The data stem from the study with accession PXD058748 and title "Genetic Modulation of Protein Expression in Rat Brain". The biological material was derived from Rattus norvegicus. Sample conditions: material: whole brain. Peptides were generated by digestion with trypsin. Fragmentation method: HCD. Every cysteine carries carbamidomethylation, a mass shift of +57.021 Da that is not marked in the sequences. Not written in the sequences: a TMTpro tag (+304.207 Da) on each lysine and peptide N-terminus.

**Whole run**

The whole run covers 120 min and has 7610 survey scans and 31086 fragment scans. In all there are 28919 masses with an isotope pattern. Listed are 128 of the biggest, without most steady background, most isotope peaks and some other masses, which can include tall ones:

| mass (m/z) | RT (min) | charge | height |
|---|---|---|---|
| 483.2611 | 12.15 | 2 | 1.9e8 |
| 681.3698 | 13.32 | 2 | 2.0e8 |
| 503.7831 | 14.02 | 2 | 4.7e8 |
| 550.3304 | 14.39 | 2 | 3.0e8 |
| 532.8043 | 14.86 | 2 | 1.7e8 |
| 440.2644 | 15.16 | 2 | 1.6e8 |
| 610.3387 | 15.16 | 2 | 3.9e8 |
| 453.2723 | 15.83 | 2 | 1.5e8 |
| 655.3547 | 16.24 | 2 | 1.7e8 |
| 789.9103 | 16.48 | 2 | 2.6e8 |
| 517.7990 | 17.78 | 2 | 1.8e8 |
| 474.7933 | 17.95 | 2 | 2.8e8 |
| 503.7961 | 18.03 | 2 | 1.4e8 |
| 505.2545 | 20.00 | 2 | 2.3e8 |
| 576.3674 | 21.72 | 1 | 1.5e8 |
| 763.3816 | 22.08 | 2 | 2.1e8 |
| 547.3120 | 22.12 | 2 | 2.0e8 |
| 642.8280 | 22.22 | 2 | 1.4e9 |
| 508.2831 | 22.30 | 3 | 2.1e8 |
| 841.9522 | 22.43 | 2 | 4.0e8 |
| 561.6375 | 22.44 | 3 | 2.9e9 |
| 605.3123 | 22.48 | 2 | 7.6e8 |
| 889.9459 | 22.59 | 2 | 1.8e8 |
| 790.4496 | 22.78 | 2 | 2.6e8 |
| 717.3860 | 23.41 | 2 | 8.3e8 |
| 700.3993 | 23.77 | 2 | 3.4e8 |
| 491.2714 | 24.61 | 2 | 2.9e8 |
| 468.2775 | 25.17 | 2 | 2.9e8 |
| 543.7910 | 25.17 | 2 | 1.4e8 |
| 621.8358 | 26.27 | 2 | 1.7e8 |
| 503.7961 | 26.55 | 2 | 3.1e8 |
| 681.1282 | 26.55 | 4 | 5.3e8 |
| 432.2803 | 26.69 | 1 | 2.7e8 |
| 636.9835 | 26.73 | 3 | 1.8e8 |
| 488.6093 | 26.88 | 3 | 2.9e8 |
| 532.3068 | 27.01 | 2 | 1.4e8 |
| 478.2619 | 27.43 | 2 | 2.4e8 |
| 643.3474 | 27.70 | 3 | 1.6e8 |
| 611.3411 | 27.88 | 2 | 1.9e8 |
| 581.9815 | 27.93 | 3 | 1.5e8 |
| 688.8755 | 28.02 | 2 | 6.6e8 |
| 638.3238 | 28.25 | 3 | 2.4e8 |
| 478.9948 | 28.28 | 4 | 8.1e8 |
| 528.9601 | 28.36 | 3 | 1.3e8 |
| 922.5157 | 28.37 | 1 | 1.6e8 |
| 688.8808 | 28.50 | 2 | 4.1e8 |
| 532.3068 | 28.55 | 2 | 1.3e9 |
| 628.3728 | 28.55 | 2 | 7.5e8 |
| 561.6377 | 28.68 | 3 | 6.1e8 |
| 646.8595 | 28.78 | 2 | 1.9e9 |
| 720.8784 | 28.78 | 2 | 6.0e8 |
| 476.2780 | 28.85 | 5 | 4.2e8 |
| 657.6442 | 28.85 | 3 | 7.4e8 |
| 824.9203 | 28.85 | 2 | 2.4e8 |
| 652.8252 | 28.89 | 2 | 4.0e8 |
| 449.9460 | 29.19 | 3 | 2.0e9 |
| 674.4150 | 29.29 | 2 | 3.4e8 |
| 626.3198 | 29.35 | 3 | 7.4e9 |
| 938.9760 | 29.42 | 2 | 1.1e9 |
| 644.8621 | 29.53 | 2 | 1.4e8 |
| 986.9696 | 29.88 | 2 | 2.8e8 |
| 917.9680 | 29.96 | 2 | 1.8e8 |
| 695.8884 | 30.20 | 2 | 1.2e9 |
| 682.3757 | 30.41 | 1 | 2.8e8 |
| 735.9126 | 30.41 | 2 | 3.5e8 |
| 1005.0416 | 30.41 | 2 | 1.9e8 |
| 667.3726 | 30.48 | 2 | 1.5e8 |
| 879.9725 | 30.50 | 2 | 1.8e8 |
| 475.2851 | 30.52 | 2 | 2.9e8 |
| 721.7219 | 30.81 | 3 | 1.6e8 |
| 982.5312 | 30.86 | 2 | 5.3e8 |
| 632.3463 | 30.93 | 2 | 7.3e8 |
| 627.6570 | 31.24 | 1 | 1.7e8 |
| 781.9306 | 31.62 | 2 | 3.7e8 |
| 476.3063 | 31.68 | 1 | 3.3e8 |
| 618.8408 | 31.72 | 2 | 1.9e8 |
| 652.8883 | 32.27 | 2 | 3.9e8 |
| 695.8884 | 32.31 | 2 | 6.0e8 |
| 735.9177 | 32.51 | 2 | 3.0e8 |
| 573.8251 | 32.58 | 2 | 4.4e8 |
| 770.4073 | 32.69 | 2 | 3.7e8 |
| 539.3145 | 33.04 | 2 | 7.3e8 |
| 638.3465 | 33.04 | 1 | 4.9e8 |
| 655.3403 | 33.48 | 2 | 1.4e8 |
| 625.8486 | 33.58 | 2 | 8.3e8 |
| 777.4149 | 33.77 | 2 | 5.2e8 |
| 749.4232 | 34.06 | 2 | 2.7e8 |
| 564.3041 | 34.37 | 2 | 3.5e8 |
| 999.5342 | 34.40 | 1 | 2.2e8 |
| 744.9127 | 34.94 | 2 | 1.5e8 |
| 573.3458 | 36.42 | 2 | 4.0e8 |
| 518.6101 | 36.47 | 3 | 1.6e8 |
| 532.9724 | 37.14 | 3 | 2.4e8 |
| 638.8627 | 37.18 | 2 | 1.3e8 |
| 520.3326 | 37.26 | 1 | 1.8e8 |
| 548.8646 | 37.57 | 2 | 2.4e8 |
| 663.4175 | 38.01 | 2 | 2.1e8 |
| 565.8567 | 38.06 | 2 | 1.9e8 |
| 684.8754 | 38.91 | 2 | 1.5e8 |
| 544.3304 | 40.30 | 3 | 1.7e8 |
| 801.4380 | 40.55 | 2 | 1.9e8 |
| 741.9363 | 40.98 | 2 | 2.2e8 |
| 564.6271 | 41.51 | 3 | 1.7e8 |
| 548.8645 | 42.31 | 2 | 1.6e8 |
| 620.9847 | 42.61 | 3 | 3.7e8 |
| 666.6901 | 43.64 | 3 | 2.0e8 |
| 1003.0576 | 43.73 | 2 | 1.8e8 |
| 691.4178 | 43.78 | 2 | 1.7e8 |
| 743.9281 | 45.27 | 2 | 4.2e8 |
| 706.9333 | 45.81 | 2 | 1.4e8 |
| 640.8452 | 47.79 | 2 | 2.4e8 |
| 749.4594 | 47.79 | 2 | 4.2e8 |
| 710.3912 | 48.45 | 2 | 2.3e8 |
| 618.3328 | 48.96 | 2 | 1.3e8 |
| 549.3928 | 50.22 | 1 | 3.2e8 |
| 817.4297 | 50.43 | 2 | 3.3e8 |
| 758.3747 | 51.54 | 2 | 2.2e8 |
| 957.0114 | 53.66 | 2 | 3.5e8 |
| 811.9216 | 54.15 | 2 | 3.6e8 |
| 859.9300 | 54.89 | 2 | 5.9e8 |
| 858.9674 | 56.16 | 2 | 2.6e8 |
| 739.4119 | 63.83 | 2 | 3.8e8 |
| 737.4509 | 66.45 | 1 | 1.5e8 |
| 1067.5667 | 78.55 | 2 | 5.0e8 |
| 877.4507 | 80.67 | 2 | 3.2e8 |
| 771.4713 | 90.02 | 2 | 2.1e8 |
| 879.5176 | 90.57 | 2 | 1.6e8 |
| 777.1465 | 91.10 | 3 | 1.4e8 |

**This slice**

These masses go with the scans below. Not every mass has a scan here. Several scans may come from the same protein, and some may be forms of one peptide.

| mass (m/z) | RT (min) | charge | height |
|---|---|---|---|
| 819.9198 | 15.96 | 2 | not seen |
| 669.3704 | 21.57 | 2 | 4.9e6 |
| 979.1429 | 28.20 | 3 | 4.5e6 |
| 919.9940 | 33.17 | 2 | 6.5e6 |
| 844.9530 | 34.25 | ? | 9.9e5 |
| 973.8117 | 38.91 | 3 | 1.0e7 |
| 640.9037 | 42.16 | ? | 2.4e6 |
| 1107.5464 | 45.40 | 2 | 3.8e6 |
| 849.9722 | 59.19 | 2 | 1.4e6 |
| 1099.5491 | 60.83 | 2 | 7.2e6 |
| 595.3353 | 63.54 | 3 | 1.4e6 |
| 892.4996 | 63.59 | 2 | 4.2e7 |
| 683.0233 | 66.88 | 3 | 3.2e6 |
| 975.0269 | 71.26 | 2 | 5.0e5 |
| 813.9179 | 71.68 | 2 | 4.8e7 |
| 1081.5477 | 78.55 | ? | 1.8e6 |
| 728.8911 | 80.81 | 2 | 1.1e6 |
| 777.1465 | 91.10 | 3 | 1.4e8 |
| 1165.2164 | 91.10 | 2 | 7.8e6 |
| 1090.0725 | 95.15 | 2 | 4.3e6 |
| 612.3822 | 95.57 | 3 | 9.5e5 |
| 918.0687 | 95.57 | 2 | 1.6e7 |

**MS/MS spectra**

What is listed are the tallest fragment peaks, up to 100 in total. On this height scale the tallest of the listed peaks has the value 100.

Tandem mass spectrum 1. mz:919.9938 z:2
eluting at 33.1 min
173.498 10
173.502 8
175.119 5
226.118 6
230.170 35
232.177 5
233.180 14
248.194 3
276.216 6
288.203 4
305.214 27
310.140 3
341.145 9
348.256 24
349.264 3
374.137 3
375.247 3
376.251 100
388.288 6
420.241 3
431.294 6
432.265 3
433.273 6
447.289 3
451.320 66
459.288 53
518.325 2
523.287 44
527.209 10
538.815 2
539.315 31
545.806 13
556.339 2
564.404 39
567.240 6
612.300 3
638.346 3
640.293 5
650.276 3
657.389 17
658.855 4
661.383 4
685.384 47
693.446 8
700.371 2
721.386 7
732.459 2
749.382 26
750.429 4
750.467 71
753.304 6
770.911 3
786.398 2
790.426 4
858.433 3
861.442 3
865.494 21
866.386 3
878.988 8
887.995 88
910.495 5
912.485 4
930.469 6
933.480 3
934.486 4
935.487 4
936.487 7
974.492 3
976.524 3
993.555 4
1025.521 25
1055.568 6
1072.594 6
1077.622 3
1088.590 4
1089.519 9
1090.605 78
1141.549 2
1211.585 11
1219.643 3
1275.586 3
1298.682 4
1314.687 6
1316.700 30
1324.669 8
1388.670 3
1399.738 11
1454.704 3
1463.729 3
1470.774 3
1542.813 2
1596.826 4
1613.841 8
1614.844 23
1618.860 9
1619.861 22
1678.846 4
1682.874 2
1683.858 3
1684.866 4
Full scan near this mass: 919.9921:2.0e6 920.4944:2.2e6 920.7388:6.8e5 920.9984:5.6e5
Top candidate: AM(ox)PEPQDGELK (near certain, 99%)
Protein: Vesicle amine transport 1-like (Vat1l, M0R3N4)
Fragment ions:
  451.320 y1
  564.404 y2
  693.446 y3
  750.467 y4
  865.494 y5
  993.555 y6
  1090.605 y7
  545.806 y7^2
  1219.643 y8
  1316.700 y9
  658.855 y9^2
  1463.729 y10
  376.251 b1
  523.287 b2
  749.382 b4
  974.492 b6
  1089.519 b7
  1275.586 b9
  1388.670 b10
  732.459 y4-H2O
  976.524 y6-NH3
  1072.594 y7-H2O
  1298.682 y9-H2O
  1399.738 y10-CH4SO
  459.288 b2-CH4SO
  556.339 b3-CH4SO
  685.384 b4-CH4SO
  910.495 b6-CH4SO
  1025.521 b7-CH4SO
  1211.585 b9-CH4SO
  1324.669 b10-CH4SO
  348.256 a1
  721.386 a4
  887.995 prec-CH4SO^2
  226.118 int(PQ)
  341.145 int(PQD)
  374.137 int(M(ox)PE)
  527.209 int(PQDGE)
  567.240 int(PEPQD)
  640.293 int(PQDGEL)
  305.214 intact tag

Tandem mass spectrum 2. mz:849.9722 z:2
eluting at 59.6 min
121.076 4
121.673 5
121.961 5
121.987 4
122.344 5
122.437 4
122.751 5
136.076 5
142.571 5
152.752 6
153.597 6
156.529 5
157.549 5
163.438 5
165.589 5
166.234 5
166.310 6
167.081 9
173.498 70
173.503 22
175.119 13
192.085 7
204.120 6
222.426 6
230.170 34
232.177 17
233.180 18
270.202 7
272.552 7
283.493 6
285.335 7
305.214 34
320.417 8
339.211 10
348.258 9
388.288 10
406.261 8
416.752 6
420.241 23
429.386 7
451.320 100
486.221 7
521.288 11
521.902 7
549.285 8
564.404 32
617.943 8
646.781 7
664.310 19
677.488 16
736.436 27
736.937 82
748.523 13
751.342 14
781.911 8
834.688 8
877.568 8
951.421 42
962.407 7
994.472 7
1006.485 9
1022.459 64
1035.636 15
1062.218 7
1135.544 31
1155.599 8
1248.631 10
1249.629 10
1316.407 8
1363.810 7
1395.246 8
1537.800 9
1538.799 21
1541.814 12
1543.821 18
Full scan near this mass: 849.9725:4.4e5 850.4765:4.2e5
Top candidate: DEDSAEALLK (near certain, 99%)
Protein: Spectrin alpha chain, non-erythrocytic 1 (Sptan1, P16086)
Fragment ions:
  451.320 y1
  564.404 y2
  677.488 y3
  748.523 y4
  877.568 y5
  1035.636 y7
  420.241 b1
  549.285 b2
  664.310 b3
  751.342 b4
  951.421 b6
  1022.459 b7
  1135.544 b8
  1248.631 b9
  521.288 a2
  305.214 intact tag
  1249.629 b9 M+1

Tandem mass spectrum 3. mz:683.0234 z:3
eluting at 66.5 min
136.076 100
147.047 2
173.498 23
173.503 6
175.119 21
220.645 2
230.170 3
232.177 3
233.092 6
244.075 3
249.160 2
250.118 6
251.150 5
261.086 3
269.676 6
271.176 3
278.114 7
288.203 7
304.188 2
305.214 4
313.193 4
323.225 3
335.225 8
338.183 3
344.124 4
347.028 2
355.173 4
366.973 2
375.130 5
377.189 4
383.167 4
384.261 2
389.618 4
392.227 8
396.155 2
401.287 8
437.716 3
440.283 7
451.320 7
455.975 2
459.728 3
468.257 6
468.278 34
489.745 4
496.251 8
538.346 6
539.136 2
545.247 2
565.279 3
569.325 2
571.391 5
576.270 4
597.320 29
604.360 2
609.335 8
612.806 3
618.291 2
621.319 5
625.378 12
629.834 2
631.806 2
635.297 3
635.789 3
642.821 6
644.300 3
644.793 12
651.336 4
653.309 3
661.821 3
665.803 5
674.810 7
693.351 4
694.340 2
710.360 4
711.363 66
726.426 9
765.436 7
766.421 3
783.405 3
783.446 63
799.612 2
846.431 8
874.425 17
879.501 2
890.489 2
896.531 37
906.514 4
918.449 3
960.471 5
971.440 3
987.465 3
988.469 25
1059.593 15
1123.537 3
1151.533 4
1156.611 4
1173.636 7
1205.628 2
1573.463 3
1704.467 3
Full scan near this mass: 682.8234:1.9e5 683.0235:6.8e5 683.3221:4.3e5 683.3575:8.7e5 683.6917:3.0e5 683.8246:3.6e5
Top candidate: YENYNYLGTSHLLR (near certain, 99%)
Protein: Cytochrome b-c1 complex subunit 2, mitochondrial (Uqcrc2, P32551)
Fragment ions:
  175.119 y1
  288.203 y2
  401.287 y3
  538.346 y4
  269.676 y4^2
  625.378 y5
  313.193 y5^2
  726.426 y6
  783.446 y7
  392.227 y7^2
  896.531 y8
  1059.593 y9
  1173.636 y10
  468.278 b1
  597.320 b2
  711.363 b3
  874.425 b4
  988.469 b5
  1151.533 b6
  271.176 y2-NH3
  384.261 y3-NH3
  304.188 y5-H2O^2
  765.436 y7-H2O
  766.421 y7-NH3
  879.501 y8-NH3
  1156.611 y10-NH3
  693.351 b3-H2O
  694.340 b3-NH3
  971.440 b5-NH3
  440.283 a1
  569.325 a2
  846.431 a4
  960.471 a5
  1123.537 a6
  250.118 int(NY-CO)
  251.150 int(HL)
  278.114 int(NY)
  338.183 int(SHL)
  383.167 int(GTSH)
  136.076 imm Y
  305.214 intact tag

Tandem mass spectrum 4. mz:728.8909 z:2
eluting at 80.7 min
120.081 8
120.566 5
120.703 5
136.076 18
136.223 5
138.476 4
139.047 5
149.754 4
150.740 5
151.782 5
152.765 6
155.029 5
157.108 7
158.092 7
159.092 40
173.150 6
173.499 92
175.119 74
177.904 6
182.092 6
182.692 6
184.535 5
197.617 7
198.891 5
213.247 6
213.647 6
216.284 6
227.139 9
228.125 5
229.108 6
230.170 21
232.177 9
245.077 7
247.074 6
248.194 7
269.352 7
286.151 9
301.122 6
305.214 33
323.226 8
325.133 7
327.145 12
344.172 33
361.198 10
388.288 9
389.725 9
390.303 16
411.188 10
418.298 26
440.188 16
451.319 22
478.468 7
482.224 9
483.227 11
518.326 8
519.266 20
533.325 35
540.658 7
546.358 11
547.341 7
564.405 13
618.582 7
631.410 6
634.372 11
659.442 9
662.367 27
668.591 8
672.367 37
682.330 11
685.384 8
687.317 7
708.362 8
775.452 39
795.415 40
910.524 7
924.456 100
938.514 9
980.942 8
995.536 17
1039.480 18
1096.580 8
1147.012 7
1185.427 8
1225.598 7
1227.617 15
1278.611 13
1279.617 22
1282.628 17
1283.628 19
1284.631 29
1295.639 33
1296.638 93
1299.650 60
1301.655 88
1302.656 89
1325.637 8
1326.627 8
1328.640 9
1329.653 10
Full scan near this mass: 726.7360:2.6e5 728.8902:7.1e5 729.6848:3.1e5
Top candidate: LDELYGTWR (near certain, 99%)
Protein: Large ribosomal subunit protein uL4 (Rpl4, P50878)
Fragment ions:
  175.119 y1
  361.198 y2
  519.266 y4
  682.330 y5
  795.415 y6
  924.456 y7
  1039.480 y8
  418.298 b1
  533.325 b2
  662.367 b3
  775.452 b4
  938.514 b5
  995.536 b6
  1096.580 b7
  157.108 y1-H2O
  158.092 y1-NH3
  344.172 y2-NH3
  390.303 a1
  634.372 a3
  910.524 a5
  136.076 imm Y
  159.092 imm W
  305.214 intact tag

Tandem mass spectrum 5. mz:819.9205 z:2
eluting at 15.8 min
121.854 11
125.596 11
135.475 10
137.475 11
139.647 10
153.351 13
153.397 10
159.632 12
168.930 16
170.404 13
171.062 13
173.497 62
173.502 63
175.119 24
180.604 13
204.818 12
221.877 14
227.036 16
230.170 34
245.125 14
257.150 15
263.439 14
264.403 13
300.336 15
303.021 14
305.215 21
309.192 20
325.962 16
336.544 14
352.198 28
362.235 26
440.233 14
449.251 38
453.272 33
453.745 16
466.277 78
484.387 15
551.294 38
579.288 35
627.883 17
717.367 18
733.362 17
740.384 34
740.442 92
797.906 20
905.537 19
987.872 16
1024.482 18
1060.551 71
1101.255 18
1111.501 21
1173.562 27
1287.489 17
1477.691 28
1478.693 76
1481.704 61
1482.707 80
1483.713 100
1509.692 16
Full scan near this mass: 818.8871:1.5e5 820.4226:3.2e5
Top candidate: GGCPGPGGAGTPPPR (very likely, 90%)
Protein: Phosphatidate cytidylyltransferase 1 (Cds1, O35052)
Fragment ions:
  175.119 y1
  466.277 y4
  453.745 y10^2
  1060.551 y12
  362.235 b1
  579.288 b3
  733.362 b5
  1173.562 b11
  352.198 y3-NH3
  449.251 y4-NH3
  551.294 a3
  305.215 intact tag

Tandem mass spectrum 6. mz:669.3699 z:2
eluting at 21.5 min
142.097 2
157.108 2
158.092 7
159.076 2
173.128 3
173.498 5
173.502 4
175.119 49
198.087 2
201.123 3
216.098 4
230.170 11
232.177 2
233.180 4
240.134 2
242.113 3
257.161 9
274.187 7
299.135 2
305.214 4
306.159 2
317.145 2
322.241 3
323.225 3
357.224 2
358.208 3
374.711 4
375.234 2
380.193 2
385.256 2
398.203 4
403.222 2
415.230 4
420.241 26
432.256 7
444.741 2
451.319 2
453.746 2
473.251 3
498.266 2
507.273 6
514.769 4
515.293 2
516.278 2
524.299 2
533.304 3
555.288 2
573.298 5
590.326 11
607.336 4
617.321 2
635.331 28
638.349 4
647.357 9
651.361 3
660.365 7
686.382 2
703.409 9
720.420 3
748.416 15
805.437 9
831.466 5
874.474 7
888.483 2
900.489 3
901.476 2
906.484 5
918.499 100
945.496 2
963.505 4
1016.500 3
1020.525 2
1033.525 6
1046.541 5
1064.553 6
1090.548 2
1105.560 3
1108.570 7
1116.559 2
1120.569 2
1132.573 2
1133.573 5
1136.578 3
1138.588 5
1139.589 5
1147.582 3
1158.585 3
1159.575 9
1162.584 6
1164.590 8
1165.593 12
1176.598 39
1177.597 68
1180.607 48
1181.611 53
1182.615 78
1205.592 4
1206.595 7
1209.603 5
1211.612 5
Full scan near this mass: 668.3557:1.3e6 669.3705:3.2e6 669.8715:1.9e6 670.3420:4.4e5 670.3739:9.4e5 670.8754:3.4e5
Top candidate: DSQLGTGTVR (near certain, 99%)
Protein: RCG41048, isoform CRA_a (Akap9, A6K272)
Fragment ions:
  175.119 y1
  274.187 y2
  375.234 y3
  432.256 y4
  533.304 y5
  590.326 y6
  703.409 y7
  831.466 y8
  918.499 y9
  420.241 b1
  507.273 b2
  635.331 b3
  748.416 b4
  805.437 b5
  906.484 b6
  963.505 b7
  1064.553 b8
  157.108 y1-H2O
  158.092 y1-NH3
  257.161 y2-NH3
  357.224 y3-H2O
  358.208 y3-NH3
  415.230 y4-NH3
  515.293 y5-H2O
  516.278 y5-NH3
  573.298 y6-NH3
  686.382 y7-NH3
  900.489 y9-H2O
  901.476 y9-NH3
  617.321 b3-H2O
  945.496 b7-H2O
  1046.541 b8-H2O
  607.336 a3
  720.420 a4
  660.365 prec-H2O^2
  159.076 int(GT)
  173.128 int(TV-CO)
  198.087 int(SQ-H2O)
  201.123 int(TV)
  216.098 int(SQ)
  317.145 int(GTGT)
  305.214 intact tag

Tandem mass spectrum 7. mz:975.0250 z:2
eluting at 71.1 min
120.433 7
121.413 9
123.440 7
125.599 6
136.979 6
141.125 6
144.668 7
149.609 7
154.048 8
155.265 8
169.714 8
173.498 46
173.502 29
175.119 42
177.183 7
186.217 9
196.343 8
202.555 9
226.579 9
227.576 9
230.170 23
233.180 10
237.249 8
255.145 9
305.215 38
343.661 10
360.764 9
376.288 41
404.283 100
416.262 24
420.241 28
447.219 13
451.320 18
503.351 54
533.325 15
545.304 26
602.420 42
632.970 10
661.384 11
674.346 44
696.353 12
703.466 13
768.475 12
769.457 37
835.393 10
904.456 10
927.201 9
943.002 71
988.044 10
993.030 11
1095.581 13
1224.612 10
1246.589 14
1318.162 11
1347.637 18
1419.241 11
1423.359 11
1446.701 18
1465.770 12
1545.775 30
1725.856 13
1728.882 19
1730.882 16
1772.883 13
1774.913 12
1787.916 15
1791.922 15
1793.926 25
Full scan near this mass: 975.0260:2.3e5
Top candidate: VVVTVEQTDEELQR (near certain, 99%)
Protein: Serine palmitoyltransferase 1 (Sptlc1, D4A2H2)
Fragment ions:
  175.119 y1
  416.262 y3
  545.304 y4
  674.346 y5
  1246.589 y10
  1347.637 y11
  1446.701 y12
  1545.775 y13
  404.283 b1
  503.351 b2
  602.420 b3
  703.466 b4
  376.288 a1
  305.215 intact tag

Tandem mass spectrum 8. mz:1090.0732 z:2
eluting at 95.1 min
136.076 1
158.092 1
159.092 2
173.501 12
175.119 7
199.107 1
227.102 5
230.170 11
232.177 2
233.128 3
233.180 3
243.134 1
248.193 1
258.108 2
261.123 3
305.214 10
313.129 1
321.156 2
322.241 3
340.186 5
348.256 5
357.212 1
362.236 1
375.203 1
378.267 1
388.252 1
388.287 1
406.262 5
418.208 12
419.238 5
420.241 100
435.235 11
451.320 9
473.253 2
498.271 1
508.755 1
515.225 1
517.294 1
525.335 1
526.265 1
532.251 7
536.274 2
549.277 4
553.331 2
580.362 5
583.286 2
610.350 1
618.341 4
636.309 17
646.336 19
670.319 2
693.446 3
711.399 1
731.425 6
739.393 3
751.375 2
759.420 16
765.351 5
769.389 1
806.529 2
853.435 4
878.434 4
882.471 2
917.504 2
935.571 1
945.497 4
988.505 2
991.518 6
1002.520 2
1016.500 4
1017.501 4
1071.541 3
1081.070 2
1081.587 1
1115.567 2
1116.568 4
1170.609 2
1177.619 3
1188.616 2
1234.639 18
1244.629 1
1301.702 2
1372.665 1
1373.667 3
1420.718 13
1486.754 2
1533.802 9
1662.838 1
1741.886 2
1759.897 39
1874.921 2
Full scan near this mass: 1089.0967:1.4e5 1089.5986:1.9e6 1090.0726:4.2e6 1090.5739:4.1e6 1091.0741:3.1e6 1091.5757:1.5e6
Top candidate: DPELWGSVLLESNPYR (near certain, 99%)
Protein: Clathrin heavy chain 1 (Cltc, P11442)
Fragment ions:
  175.119 y1
  435.235 y3
  549.277 y4
  636.309 y5
  765.351 y6
  878.434 y7
  991.518 y8
  1177.619 y10
  1234.639 y11
  1420.718 y12
  1533.802 y13
  1662.838 y14
  1759.897 y15
  420.241 b1
  517.294 b2
  646.336 b3
  759.420 b4
  945.497 b5
  1002.520 b6
  1188.616 b8
  1301.702 b9
  158.092 y1-NH3
  321.156 y2-NH3
  418.208 y3-NH3
  532.251 y4-NH3
  1741.886 y15-H2O
  1071.541 b7-H2O
  1170.609 b8-H2O
  618.341 a3
  731.425 a4
  917.504 a5
  1081.070 prec-H2O^2
  199.107 int(PE-CO)
  227.102 int(PE)
  233.128 int(PY-CO)
  243.134 int(EL)
  261.123 int(PY)
  340.186 int(PEL)
  357.212 int(GSVL)
  526.265 int(PELW)
  583.286 int(PELWG)
  670.319 int(PELWGS)
  136.076 imm Y
  159.092 imm W
  305.214 intact tag

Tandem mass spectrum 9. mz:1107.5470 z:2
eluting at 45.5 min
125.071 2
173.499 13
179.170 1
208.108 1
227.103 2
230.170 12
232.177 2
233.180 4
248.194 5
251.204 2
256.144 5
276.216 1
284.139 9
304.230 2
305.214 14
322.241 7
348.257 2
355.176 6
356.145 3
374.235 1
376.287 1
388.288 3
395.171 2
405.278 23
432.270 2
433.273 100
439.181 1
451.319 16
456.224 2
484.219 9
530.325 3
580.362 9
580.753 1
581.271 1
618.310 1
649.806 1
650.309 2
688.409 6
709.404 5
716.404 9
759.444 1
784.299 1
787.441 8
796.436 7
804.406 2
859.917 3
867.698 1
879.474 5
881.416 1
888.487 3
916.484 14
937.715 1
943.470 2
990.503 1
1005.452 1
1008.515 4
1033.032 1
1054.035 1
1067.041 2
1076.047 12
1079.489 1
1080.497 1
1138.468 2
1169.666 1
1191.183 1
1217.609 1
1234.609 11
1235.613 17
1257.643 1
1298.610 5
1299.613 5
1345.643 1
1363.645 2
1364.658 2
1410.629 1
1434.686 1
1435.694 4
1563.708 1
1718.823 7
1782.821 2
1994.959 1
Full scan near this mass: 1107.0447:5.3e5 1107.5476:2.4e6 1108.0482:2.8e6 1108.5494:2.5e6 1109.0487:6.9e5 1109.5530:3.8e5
Top candidate: QPWAEPEEM(ox)SEEK (near certain, 99%)
Protein: Vesicular glutamate transporter 1 (Slc17a7, Q62634)
Fragment ions:
  451.319 y1
  580.362 y2
  709.404 y3
  796.436 y4
  943.470 y5
  1298.610 y8
  649.806 y8^2
  433.273 b1
  530.325 b2
  716.404 b3
  787.441 b4
  916.484 b5
  879.474 y5-CH4SO
  1008.515 y6-CH4SO
  1234.609 y8-CH4SO
  1363.645 y9-CH4SO
  1410.629 y9-NH3
  1434.686 y10-CH4SO
  405.278 a1
  688.409 a3
  759.444 a4
  888.487 a5
  227.103 int(EP)
  256.144 int(PW-CO)
  284.139 int(PW)
  355.176 int(PWA)
  356.145 int(EPE)
  484.219 int(PWAE)
  581.271 int(PWAEP)
  305.214 intact tag
  650.309 y8^2 M+1
  1235.613 y8-CH4SO M+1
  1299.613 y8 M+1
  1364.658 y9-CH4SO M+1

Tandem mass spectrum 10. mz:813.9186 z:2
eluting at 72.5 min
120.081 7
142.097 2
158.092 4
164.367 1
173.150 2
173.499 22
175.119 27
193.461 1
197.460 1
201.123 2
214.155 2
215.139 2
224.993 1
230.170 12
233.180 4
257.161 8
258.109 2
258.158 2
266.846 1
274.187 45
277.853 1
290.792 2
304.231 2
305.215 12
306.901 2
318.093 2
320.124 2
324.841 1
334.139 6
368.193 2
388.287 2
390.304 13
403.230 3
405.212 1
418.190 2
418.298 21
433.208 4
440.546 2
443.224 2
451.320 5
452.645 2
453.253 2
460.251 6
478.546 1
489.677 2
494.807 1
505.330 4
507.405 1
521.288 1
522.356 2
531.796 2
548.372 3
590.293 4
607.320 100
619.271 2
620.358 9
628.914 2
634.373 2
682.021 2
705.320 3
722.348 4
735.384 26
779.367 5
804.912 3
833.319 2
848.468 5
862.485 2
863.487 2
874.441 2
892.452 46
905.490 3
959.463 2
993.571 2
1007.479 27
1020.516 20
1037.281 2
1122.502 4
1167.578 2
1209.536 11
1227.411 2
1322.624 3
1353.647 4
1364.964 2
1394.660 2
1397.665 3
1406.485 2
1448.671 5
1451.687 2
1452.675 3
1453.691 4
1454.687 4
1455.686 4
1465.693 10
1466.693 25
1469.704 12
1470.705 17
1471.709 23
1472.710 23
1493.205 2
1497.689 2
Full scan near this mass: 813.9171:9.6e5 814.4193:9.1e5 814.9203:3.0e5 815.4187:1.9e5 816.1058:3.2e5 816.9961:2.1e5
Top candidate: LSDDIGDFGEVR (near certain, 99%)
Protein: Isoform 2 of Sodium- and chloride-dependent glycine transporter 1 (Slc6a9, P28572-1) (or a close relative)
Fragment ions:
  175.119 y1
  274.187 y2
  403.230 y3
  460.251 y4
  607.320 y5
  722.348 y6
  779.367 y7
  892.452 y8
  1007.479 y9
  1122.502 y10
  1209.536 y11
  418.298 b1
  505.330 b2
  620.358 b3
  735.384 b4
  848.468 b5
  905.490 b6
  1020.516 b7
  1167.578 b8
  1353.647 b10
  158.092 y1-NH3
  257.161 y2-NH3
  443.224 y4-NH3
  590.293 y5-NH3
  705.320 y6-NH3
  874.441 y8-H2O
  390.304 a1
  804.912 prec-H2O^2
  318.093 int(SDD)
  320.124 int(GDF)
  334.139 int(FGE)
  433.208 int(IGDF)
  120.081 imm F
  305.215 intact tag

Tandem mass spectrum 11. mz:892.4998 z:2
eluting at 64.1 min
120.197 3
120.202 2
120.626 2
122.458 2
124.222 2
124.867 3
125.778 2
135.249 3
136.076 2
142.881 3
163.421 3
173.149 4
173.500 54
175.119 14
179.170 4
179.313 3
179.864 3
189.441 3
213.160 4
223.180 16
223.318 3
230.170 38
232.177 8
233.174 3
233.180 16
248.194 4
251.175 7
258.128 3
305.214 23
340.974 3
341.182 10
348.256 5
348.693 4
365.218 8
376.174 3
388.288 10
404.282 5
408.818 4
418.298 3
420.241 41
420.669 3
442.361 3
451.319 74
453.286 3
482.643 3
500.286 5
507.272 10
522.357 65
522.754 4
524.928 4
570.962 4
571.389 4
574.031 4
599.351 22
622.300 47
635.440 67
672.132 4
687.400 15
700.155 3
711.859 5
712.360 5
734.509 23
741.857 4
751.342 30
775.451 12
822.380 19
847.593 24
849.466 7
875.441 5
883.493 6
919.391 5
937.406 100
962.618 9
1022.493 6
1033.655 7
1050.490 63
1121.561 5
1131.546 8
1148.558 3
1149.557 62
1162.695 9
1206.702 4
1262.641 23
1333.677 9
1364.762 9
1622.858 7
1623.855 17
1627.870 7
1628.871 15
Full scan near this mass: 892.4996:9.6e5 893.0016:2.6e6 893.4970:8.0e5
Top candidate: DSDEADLVLAK (near certain, 99%)
Protein: Chromobox 3 (Cbx3, Q5RJK5)
Fragment ions:
  451.319 y1
  522.357 y2
  635.440 y3
  734.509 y4
  847.593 y5
  962.618 y6
  1033.655 y7
  1162.695 y8
  1364.762 y10
  420.241 b1
  507.272 b2
  622.300 b3
  751.342 b4
  822.380 b5
  937.406 b6
  1050.490 b7
  1149.557 b8
  1262.641 b9
  1333.677 b10
  919.391 b6-H2O
  1131.546 b8-H2O
  1022.493 a7
  1121.561 a8
  883.493 prec-H2O^2
  213.160 int(LV)
  305.214 intact tag

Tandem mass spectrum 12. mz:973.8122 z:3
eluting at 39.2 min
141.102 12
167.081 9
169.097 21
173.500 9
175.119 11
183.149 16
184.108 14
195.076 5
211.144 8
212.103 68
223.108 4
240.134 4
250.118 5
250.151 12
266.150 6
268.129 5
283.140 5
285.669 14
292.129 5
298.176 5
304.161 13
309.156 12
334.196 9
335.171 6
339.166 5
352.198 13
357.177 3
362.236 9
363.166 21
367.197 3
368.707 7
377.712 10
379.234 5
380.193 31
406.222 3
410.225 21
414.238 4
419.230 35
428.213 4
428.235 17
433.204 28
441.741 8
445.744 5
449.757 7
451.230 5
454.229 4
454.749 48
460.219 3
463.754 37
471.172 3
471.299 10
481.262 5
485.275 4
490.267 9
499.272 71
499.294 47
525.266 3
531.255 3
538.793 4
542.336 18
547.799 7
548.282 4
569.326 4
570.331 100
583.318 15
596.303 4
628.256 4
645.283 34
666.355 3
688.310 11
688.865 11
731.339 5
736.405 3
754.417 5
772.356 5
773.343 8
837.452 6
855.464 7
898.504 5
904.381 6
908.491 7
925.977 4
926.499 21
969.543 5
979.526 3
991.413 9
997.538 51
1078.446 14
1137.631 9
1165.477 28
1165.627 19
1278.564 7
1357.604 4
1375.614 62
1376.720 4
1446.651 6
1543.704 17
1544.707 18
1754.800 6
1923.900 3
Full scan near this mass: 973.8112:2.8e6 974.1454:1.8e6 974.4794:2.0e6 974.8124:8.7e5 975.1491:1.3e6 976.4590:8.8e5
Top candidate: GHAPSTAAPAPNPAPLSSSMQPDEER (near certain, 99%)
Protein: Transmembrane protein 163 (Tmem163, A9CMA6)
Fragment ions:
  175.119 y1
  304.161 y2
  433.204 y3
  645.283 y5
  773.343 y6
  904.381 y7
  991.413 y8
  1078.446 y9
  1165.477 y10
  1278.564 y11
  1375.614 y12
  688.310 y12^2
  1446.651 y13
  1543.704 y14
  772.356 y14^2
  1754.800 y16
  362.236 b1
  499.294 b2
  250.151 b2^2
  570.331 b3
  285.669 b3^2
  334.196 b4^2
  754.417 b5
  377.712 b5^2
  855.464 b6
  428.235 b6^2
  926.499 b7
  463.754 b7^2
  997.538 b8
  499.272 b8^2
  547.799 b9^2
  1165.627 b10
  583.318 b10^2
  1376.720 b12
  688.865 b12^2
  628.256 y5-NH3
  1357.604 y12-H2O
  736.405 b5-H2O
  368.707 b5-H2O^2
  837.452 b6-H2O
  419.230 b6-H2O^2
  908.491 b7-H2O
  454.749 b7-H2O^2
  979.526 b8-H2O
  490.267 b8-H2O^2
  538.793 b9-H2O^2
  471.299 a2
  542.336 a3
  898.504 a7
  969.543 a8
  1137.631 a10
  141.102 int(AP-CO)
  169.097 int(AP)
  183.149 int(PL-CO)
  184.108 int(PN-CO)
  211.144 int(PL)
  212.103 int(PN)
  240.134 int(AAP)
  266.150 int(PAP)
  283.140 int(APN)
  298.176 int(PLS)
  309.156 int(PNP)
  357.177 int(APST)
  379.234 int(PAPL)
  380.193 int(PAPN)
  428.213 int(PSTAA)
  471.172 int(PDEE)
  525.266 int(PSTAAP)
  548.282 int(PAPNPA)
  1544.707 y14 M+1

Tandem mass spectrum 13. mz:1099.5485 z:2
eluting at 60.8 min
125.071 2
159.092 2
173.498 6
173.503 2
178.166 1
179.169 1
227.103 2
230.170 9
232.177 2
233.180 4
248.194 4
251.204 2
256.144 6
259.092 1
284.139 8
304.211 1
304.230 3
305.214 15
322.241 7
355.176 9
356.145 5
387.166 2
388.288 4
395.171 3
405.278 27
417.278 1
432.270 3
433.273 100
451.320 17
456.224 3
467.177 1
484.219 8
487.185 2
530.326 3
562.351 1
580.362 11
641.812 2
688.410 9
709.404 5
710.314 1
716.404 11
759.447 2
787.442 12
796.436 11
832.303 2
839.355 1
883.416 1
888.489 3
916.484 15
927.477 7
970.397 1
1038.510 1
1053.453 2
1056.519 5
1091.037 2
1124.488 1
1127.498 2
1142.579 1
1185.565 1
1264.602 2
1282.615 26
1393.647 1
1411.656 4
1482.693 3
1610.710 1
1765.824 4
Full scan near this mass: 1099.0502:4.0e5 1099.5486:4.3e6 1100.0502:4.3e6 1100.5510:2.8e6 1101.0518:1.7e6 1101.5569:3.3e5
Compared with scan 9, this peptide measures about 16.00 Da lighter. The peaks in common include scan 9's b2, b3, b4, b5, y1, y2, y3 and y4. Moved by the same mass, divided by the ion's charge: that scan's y5 to 927.477, y8 to 1282.615, y8^2 to 641.812.
Top candidate: QPWAEPEEMSEEK (near certain, 99%)
Protein: Vesicular glutamate transporter 1 (Slc17a7, Q62634)
Fragment ions:
  451.320 y1
  580.362 y2
  709.404 y3
  796.436 y4
  927.477 y5
  1056.519 y6
  1185.565 y7
  1282.615 y8
  641.812 y8^2
  1411.656 y9
  1482.693 y10
  1765.824 y12
  883.416 y12^2
  433.273 b1
  530.326 b2
  716.404 b3
  787.442 b4
  916.484 b5
  1142.579 b7
  562.351 y2-H2O
  1038.510 y6-H2O
  1264.602 y8-H2O
  1393.647 y9-H2O
  405.278 a1
  688.410 a3
  759.447 a4
  888.489 a5
  1091.037 prec-NH3^2
  227.103 int(EP)
  256.144 int(PW-CO)
  259.092 int(EE)
  284.139 int(PW)
  355.176 int(PWA)
  356.145 int(EPE)
  387.166 int(WAE)
  484.219 int(PWAE)
  487.185 int(PEEM)
  710.314 int(PWAEPE)
  159.092 imm W
  305.214 intact tag

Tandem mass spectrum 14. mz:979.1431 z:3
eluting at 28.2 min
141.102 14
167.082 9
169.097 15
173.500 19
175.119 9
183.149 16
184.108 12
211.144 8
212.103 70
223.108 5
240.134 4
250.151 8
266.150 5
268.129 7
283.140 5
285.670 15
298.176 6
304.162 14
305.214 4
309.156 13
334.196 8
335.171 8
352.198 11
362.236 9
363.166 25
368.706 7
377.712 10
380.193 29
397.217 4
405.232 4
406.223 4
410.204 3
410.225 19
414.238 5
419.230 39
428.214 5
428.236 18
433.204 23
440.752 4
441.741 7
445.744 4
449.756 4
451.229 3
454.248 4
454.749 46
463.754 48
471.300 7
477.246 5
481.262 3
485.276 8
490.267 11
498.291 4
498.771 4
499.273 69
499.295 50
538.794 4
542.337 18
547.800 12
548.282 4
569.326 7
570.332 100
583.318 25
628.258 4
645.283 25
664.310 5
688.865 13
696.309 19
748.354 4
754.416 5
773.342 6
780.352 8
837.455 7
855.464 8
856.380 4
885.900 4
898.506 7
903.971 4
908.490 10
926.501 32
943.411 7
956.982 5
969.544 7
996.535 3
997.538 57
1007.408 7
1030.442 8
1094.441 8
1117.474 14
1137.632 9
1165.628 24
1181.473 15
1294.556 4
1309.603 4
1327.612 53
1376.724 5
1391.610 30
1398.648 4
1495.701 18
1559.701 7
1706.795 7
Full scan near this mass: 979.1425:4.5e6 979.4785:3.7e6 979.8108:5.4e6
Against scan 12, this peptide measures about 15.99 Da heavier. Shared peaks include that scan's b10^2, b12, b12^2, y1, y2, y3, y5 and y6. Shifted by that mass: scan 12's y8 to 1007.408, y9 to 1094.441, y10 to 1181.473, y11 to 1294.556, y12 to 1391.610.
Top candidate: GHAPSTAAPAPNPAPLSSSM(ox)QPDEER (near certain, 99%)
Protein: Transmembrane protein 163 (Tmem163, A9CMA6)
Fragment ions:
  175.119 y1
  304.162 y2
  433.204 y3
  645.283 y5
  773.342 y6
  1007.408 y8
  1094.441 y9
  1181.473 y10
  1294.556 y11
  1391.610 y12
  696.309 y12^2
  1559.701 y14
  780.352 y14^2
  885.900 y16^2
  362.236 b1
  499.295 b2
  250.151 b2^2
  570.332 b3
  285.670 b3^2
  334.196 b4^2
  754.416 b5
  377.712 b5^2
  855.464 b6
  428.236 b6^2
  926.501 b7
  463.754 b7^2
  997.538 b8
  499.273 b8^2
  547.800 b9^2
  1165.628 b10
  583.318 b10^2
  1376.724 b12
  688.865 b12^2
  628.258 y5-NH3
  856.380 y7-CH4SO
  943.411 y8-CH4SO
  1030.442 y9-CH4SO
  1117.474 y10-CH4SO
  1327.612 y12-CH4SO
  664.310 y12-CH4SO^2
  1398.648 y13-CH4SO
  1495.701 y14-CH4SO
  748.354 y14-CH4SO^2
  1706.795 y16-CH4SO
  368.706 b5-H2O^2
  837.455 b6-H2O
  419.230 b6-H2O^2
  908.490 b7-H2O
  454.749 b7-H2O^2
  490.267 b8-H2O^2
  538.794 b9-H2O^2
  471.300 a2
  542.337 a3
  898.506 a7
  969.544 a8
  1137.632 a10
  141.102 int(AP-CO)
  169.097 int(AP)
  183.149 int(PL-CO)
  184.108 int(PN-CO)
  211.144 int(PL)
  212.103 int(PN)
  240.134 int(AAP)
  266.150 int(PAP)
  283.140 int(APN)
  298.176 int(PLS)
  309.156 int(PNP)
  380.193 int(PAPN)
  428.214 int(PSTAA)
  477.246 int(PAPNP)
  548.282 int(PAPNPA)
  305.214 intact tag

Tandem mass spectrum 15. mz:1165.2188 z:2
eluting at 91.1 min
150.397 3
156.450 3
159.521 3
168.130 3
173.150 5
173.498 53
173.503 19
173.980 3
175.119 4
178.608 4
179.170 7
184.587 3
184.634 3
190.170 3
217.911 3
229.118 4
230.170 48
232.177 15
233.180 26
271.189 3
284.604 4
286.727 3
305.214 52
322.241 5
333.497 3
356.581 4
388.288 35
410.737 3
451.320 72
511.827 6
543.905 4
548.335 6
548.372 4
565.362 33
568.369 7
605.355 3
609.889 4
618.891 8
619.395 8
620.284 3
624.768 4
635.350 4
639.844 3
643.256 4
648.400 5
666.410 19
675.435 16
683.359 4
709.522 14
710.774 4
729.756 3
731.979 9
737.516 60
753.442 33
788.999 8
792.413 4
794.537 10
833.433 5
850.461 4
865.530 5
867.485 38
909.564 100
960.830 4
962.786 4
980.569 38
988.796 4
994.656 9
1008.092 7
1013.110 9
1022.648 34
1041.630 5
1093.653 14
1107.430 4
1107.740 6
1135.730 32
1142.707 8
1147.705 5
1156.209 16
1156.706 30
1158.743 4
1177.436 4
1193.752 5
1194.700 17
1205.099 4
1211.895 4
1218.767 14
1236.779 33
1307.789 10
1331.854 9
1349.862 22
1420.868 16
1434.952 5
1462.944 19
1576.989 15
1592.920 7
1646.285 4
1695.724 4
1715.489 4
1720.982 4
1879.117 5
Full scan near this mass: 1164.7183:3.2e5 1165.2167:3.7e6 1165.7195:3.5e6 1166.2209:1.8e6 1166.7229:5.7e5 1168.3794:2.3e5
Top candidate: KGDILTLLNSTNK (near certain, 99%)
Protein: Spectrin alpha chain, non-erythrocytic 1 (Sptan1, P16086)
Fragment ions:
  451.320 y1
  565.362 y2
  666.410 y3
  753.442 y4
  867.485 y5
  980.569 y6
  1093.653 y7
  1194.700 y8
  1307.789 y9
  1420.868 y10
  1592.920 y12
  737.516 b1
  794.537 b2
  909.564 b3
  1022.648 b4
  1135.730 b5
  1236.779 b6
  618.891 b6^2
  1349.862 b7
  675.435 b7^2
  1462.944 b8
  731.979 b8^2
  1576.989 b9
  788.999 b9^2
  1879.117 b12
  548.335 y2-NH3
  648.400 y3-H2O
  850.461 y5-NH3
  1218.767 b6-H2O
  609.889 b6-H2O^2
  1331.854 b7-H2O
  709.522 a1
  994.656 a4
  1107.740 a5
  1434.952 a8
  1156.209 prec-H2O^2
  1156.706 prec-NH3^2
  229.118 int(DI)
  305.214 intact tag
  619.395 b6^2 M+1

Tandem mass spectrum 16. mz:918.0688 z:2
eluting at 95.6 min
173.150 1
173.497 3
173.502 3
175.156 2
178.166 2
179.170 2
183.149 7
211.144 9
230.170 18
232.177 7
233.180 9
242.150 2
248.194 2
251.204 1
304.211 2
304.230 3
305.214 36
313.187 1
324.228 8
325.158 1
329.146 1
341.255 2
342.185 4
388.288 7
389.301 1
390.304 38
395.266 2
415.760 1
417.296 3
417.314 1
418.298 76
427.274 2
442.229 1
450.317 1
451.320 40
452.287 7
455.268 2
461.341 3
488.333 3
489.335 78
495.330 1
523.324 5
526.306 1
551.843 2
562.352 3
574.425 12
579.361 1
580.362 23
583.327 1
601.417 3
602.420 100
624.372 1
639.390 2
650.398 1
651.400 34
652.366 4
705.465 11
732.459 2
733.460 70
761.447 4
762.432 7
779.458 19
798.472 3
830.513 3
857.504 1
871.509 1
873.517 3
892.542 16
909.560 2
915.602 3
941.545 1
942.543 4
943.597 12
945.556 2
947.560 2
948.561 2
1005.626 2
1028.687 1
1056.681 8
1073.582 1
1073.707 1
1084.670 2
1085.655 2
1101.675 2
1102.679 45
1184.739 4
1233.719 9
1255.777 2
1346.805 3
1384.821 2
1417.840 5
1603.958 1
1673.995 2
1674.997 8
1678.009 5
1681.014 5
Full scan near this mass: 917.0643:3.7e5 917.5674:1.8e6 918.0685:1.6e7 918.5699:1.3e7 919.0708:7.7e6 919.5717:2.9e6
Top candidate: IALMPLLQAEK (near certain, 99%)
Protein: NADH dehydrogenase [ubiquinone] 1 alpha subcomplex subunit 13 (Yjefn3, A0ABK0LD16)
Fragment ions:
  451.320 y1
  580.362 y2
  651.400 y3
  779.458 y4
  892.542 y5
  1005.626 y6
  1102.679 y7
  551.843 y7^2
  1233.719 y8
  1346.805 y9
  1417.840 y10
  418.298 b1
  489.335 b2
  602.420 b3
  733.460 b4
  830.513 b5
  943.597 b6
  1056.681 b7
  1184.739 b8
  1255.777 b9
  1384.821 b10
  562.352 y2-H2O
  761.447 y4-H2O
  762.432 y4-NH3
  1084.670 y7-H2O
  1085.655 y7-NH3
  390.304 a1
  461.341 a2
  574.425 a3
  705.465 a4
  915.602 a6
  1028.687 a7
  909.560 prec-NH3^2
  183.149 int(PL-CO)
  211.144 int(PL)
  242.150 int(LQ)
  313.187 int(LQA)
  324.228 int(PLL)
  329.146 int(QAE)
  342.185 int(LMP)
  442.229 int(LQAE)
  452.287 int(PLLQ)
  455.268 int(LMPL)
  523.324 int(PLLQA)
  652.366 int(PLLQAE)
  305.214 intact tag

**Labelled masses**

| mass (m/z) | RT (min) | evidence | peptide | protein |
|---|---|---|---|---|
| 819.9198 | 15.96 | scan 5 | GGCPGPGGAGTPPPR | Cds1 |
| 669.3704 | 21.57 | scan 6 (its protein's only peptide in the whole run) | DSQLGTGTVR | Akap9 (rests on one peptide) |
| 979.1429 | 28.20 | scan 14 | GHAPSTAAPAPNPAPLSSSM(ox)QPDEER | Tmem163 |
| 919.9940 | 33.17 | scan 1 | AM(ox)PEPQDGELK | Vat1l |
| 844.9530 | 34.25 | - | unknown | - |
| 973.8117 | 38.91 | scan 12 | GHAPSTAAPAPNPAPLSSSMQPDEER | Tmem163 |
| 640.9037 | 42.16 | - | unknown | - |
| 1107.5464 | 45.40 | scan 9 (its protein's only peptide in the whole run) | QPWAEPEEM(ox)SEEK | Slc17a7 (rests on one peptide) |
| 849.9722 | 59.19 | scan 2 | DEDSAEALLK | Sptan1 |
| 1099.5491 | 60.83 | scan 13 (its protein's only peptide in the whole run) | QPWAEPEEMSEEK | Slc17a7 (rests on one peptide) |
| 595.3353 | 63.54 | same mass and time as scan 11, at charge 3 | DSDEADLVLAK | Cbx3 |
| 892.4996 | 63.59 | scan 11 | DSDEADLVLAK | Cbx3 |
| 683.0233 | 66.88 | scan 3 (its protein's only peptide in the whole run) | YENYNYLGTSHLLR | Uqcrc2 (rests on one peptide) |
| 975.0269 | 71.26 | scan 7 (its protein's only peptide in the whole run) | VVVTVEQTDEELQR | Sptlc1 (rests on one peptide) |
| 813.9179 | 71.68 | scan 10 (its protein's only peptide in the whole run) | LSDDIGDFGEVR | Slc6a9 (or a close relative) (rests on one peptide) |
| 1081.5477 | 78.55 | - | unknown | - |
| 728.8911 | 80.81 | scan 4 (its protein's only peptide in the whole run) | LDELYGTWR | Rpl4 (rests on one peptide) |
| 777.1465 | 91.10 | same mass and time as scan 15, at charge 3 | KGDILTLLNSTNK | Sptan1 |
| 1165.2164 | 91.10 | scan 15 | KGDILTLLNSTNK | Sptan1 |
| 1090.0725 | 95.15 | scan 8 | DPELWGSVLLESNPYR | Cltc |
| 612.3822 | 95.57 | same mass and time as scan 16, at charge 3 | IALMPLLQAEK | Yjefn3 |
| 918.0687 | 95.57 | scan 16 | IALMPLLQAEK | Yjefn3 |

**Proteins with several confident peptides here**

- Scans 2 and 15: 2 peptides of Spectrin alpha chain, non-erythrocytic 1 (Sptan1, P16086). These scans cover residues 921-930 and 990-1002 of its 2472 residues.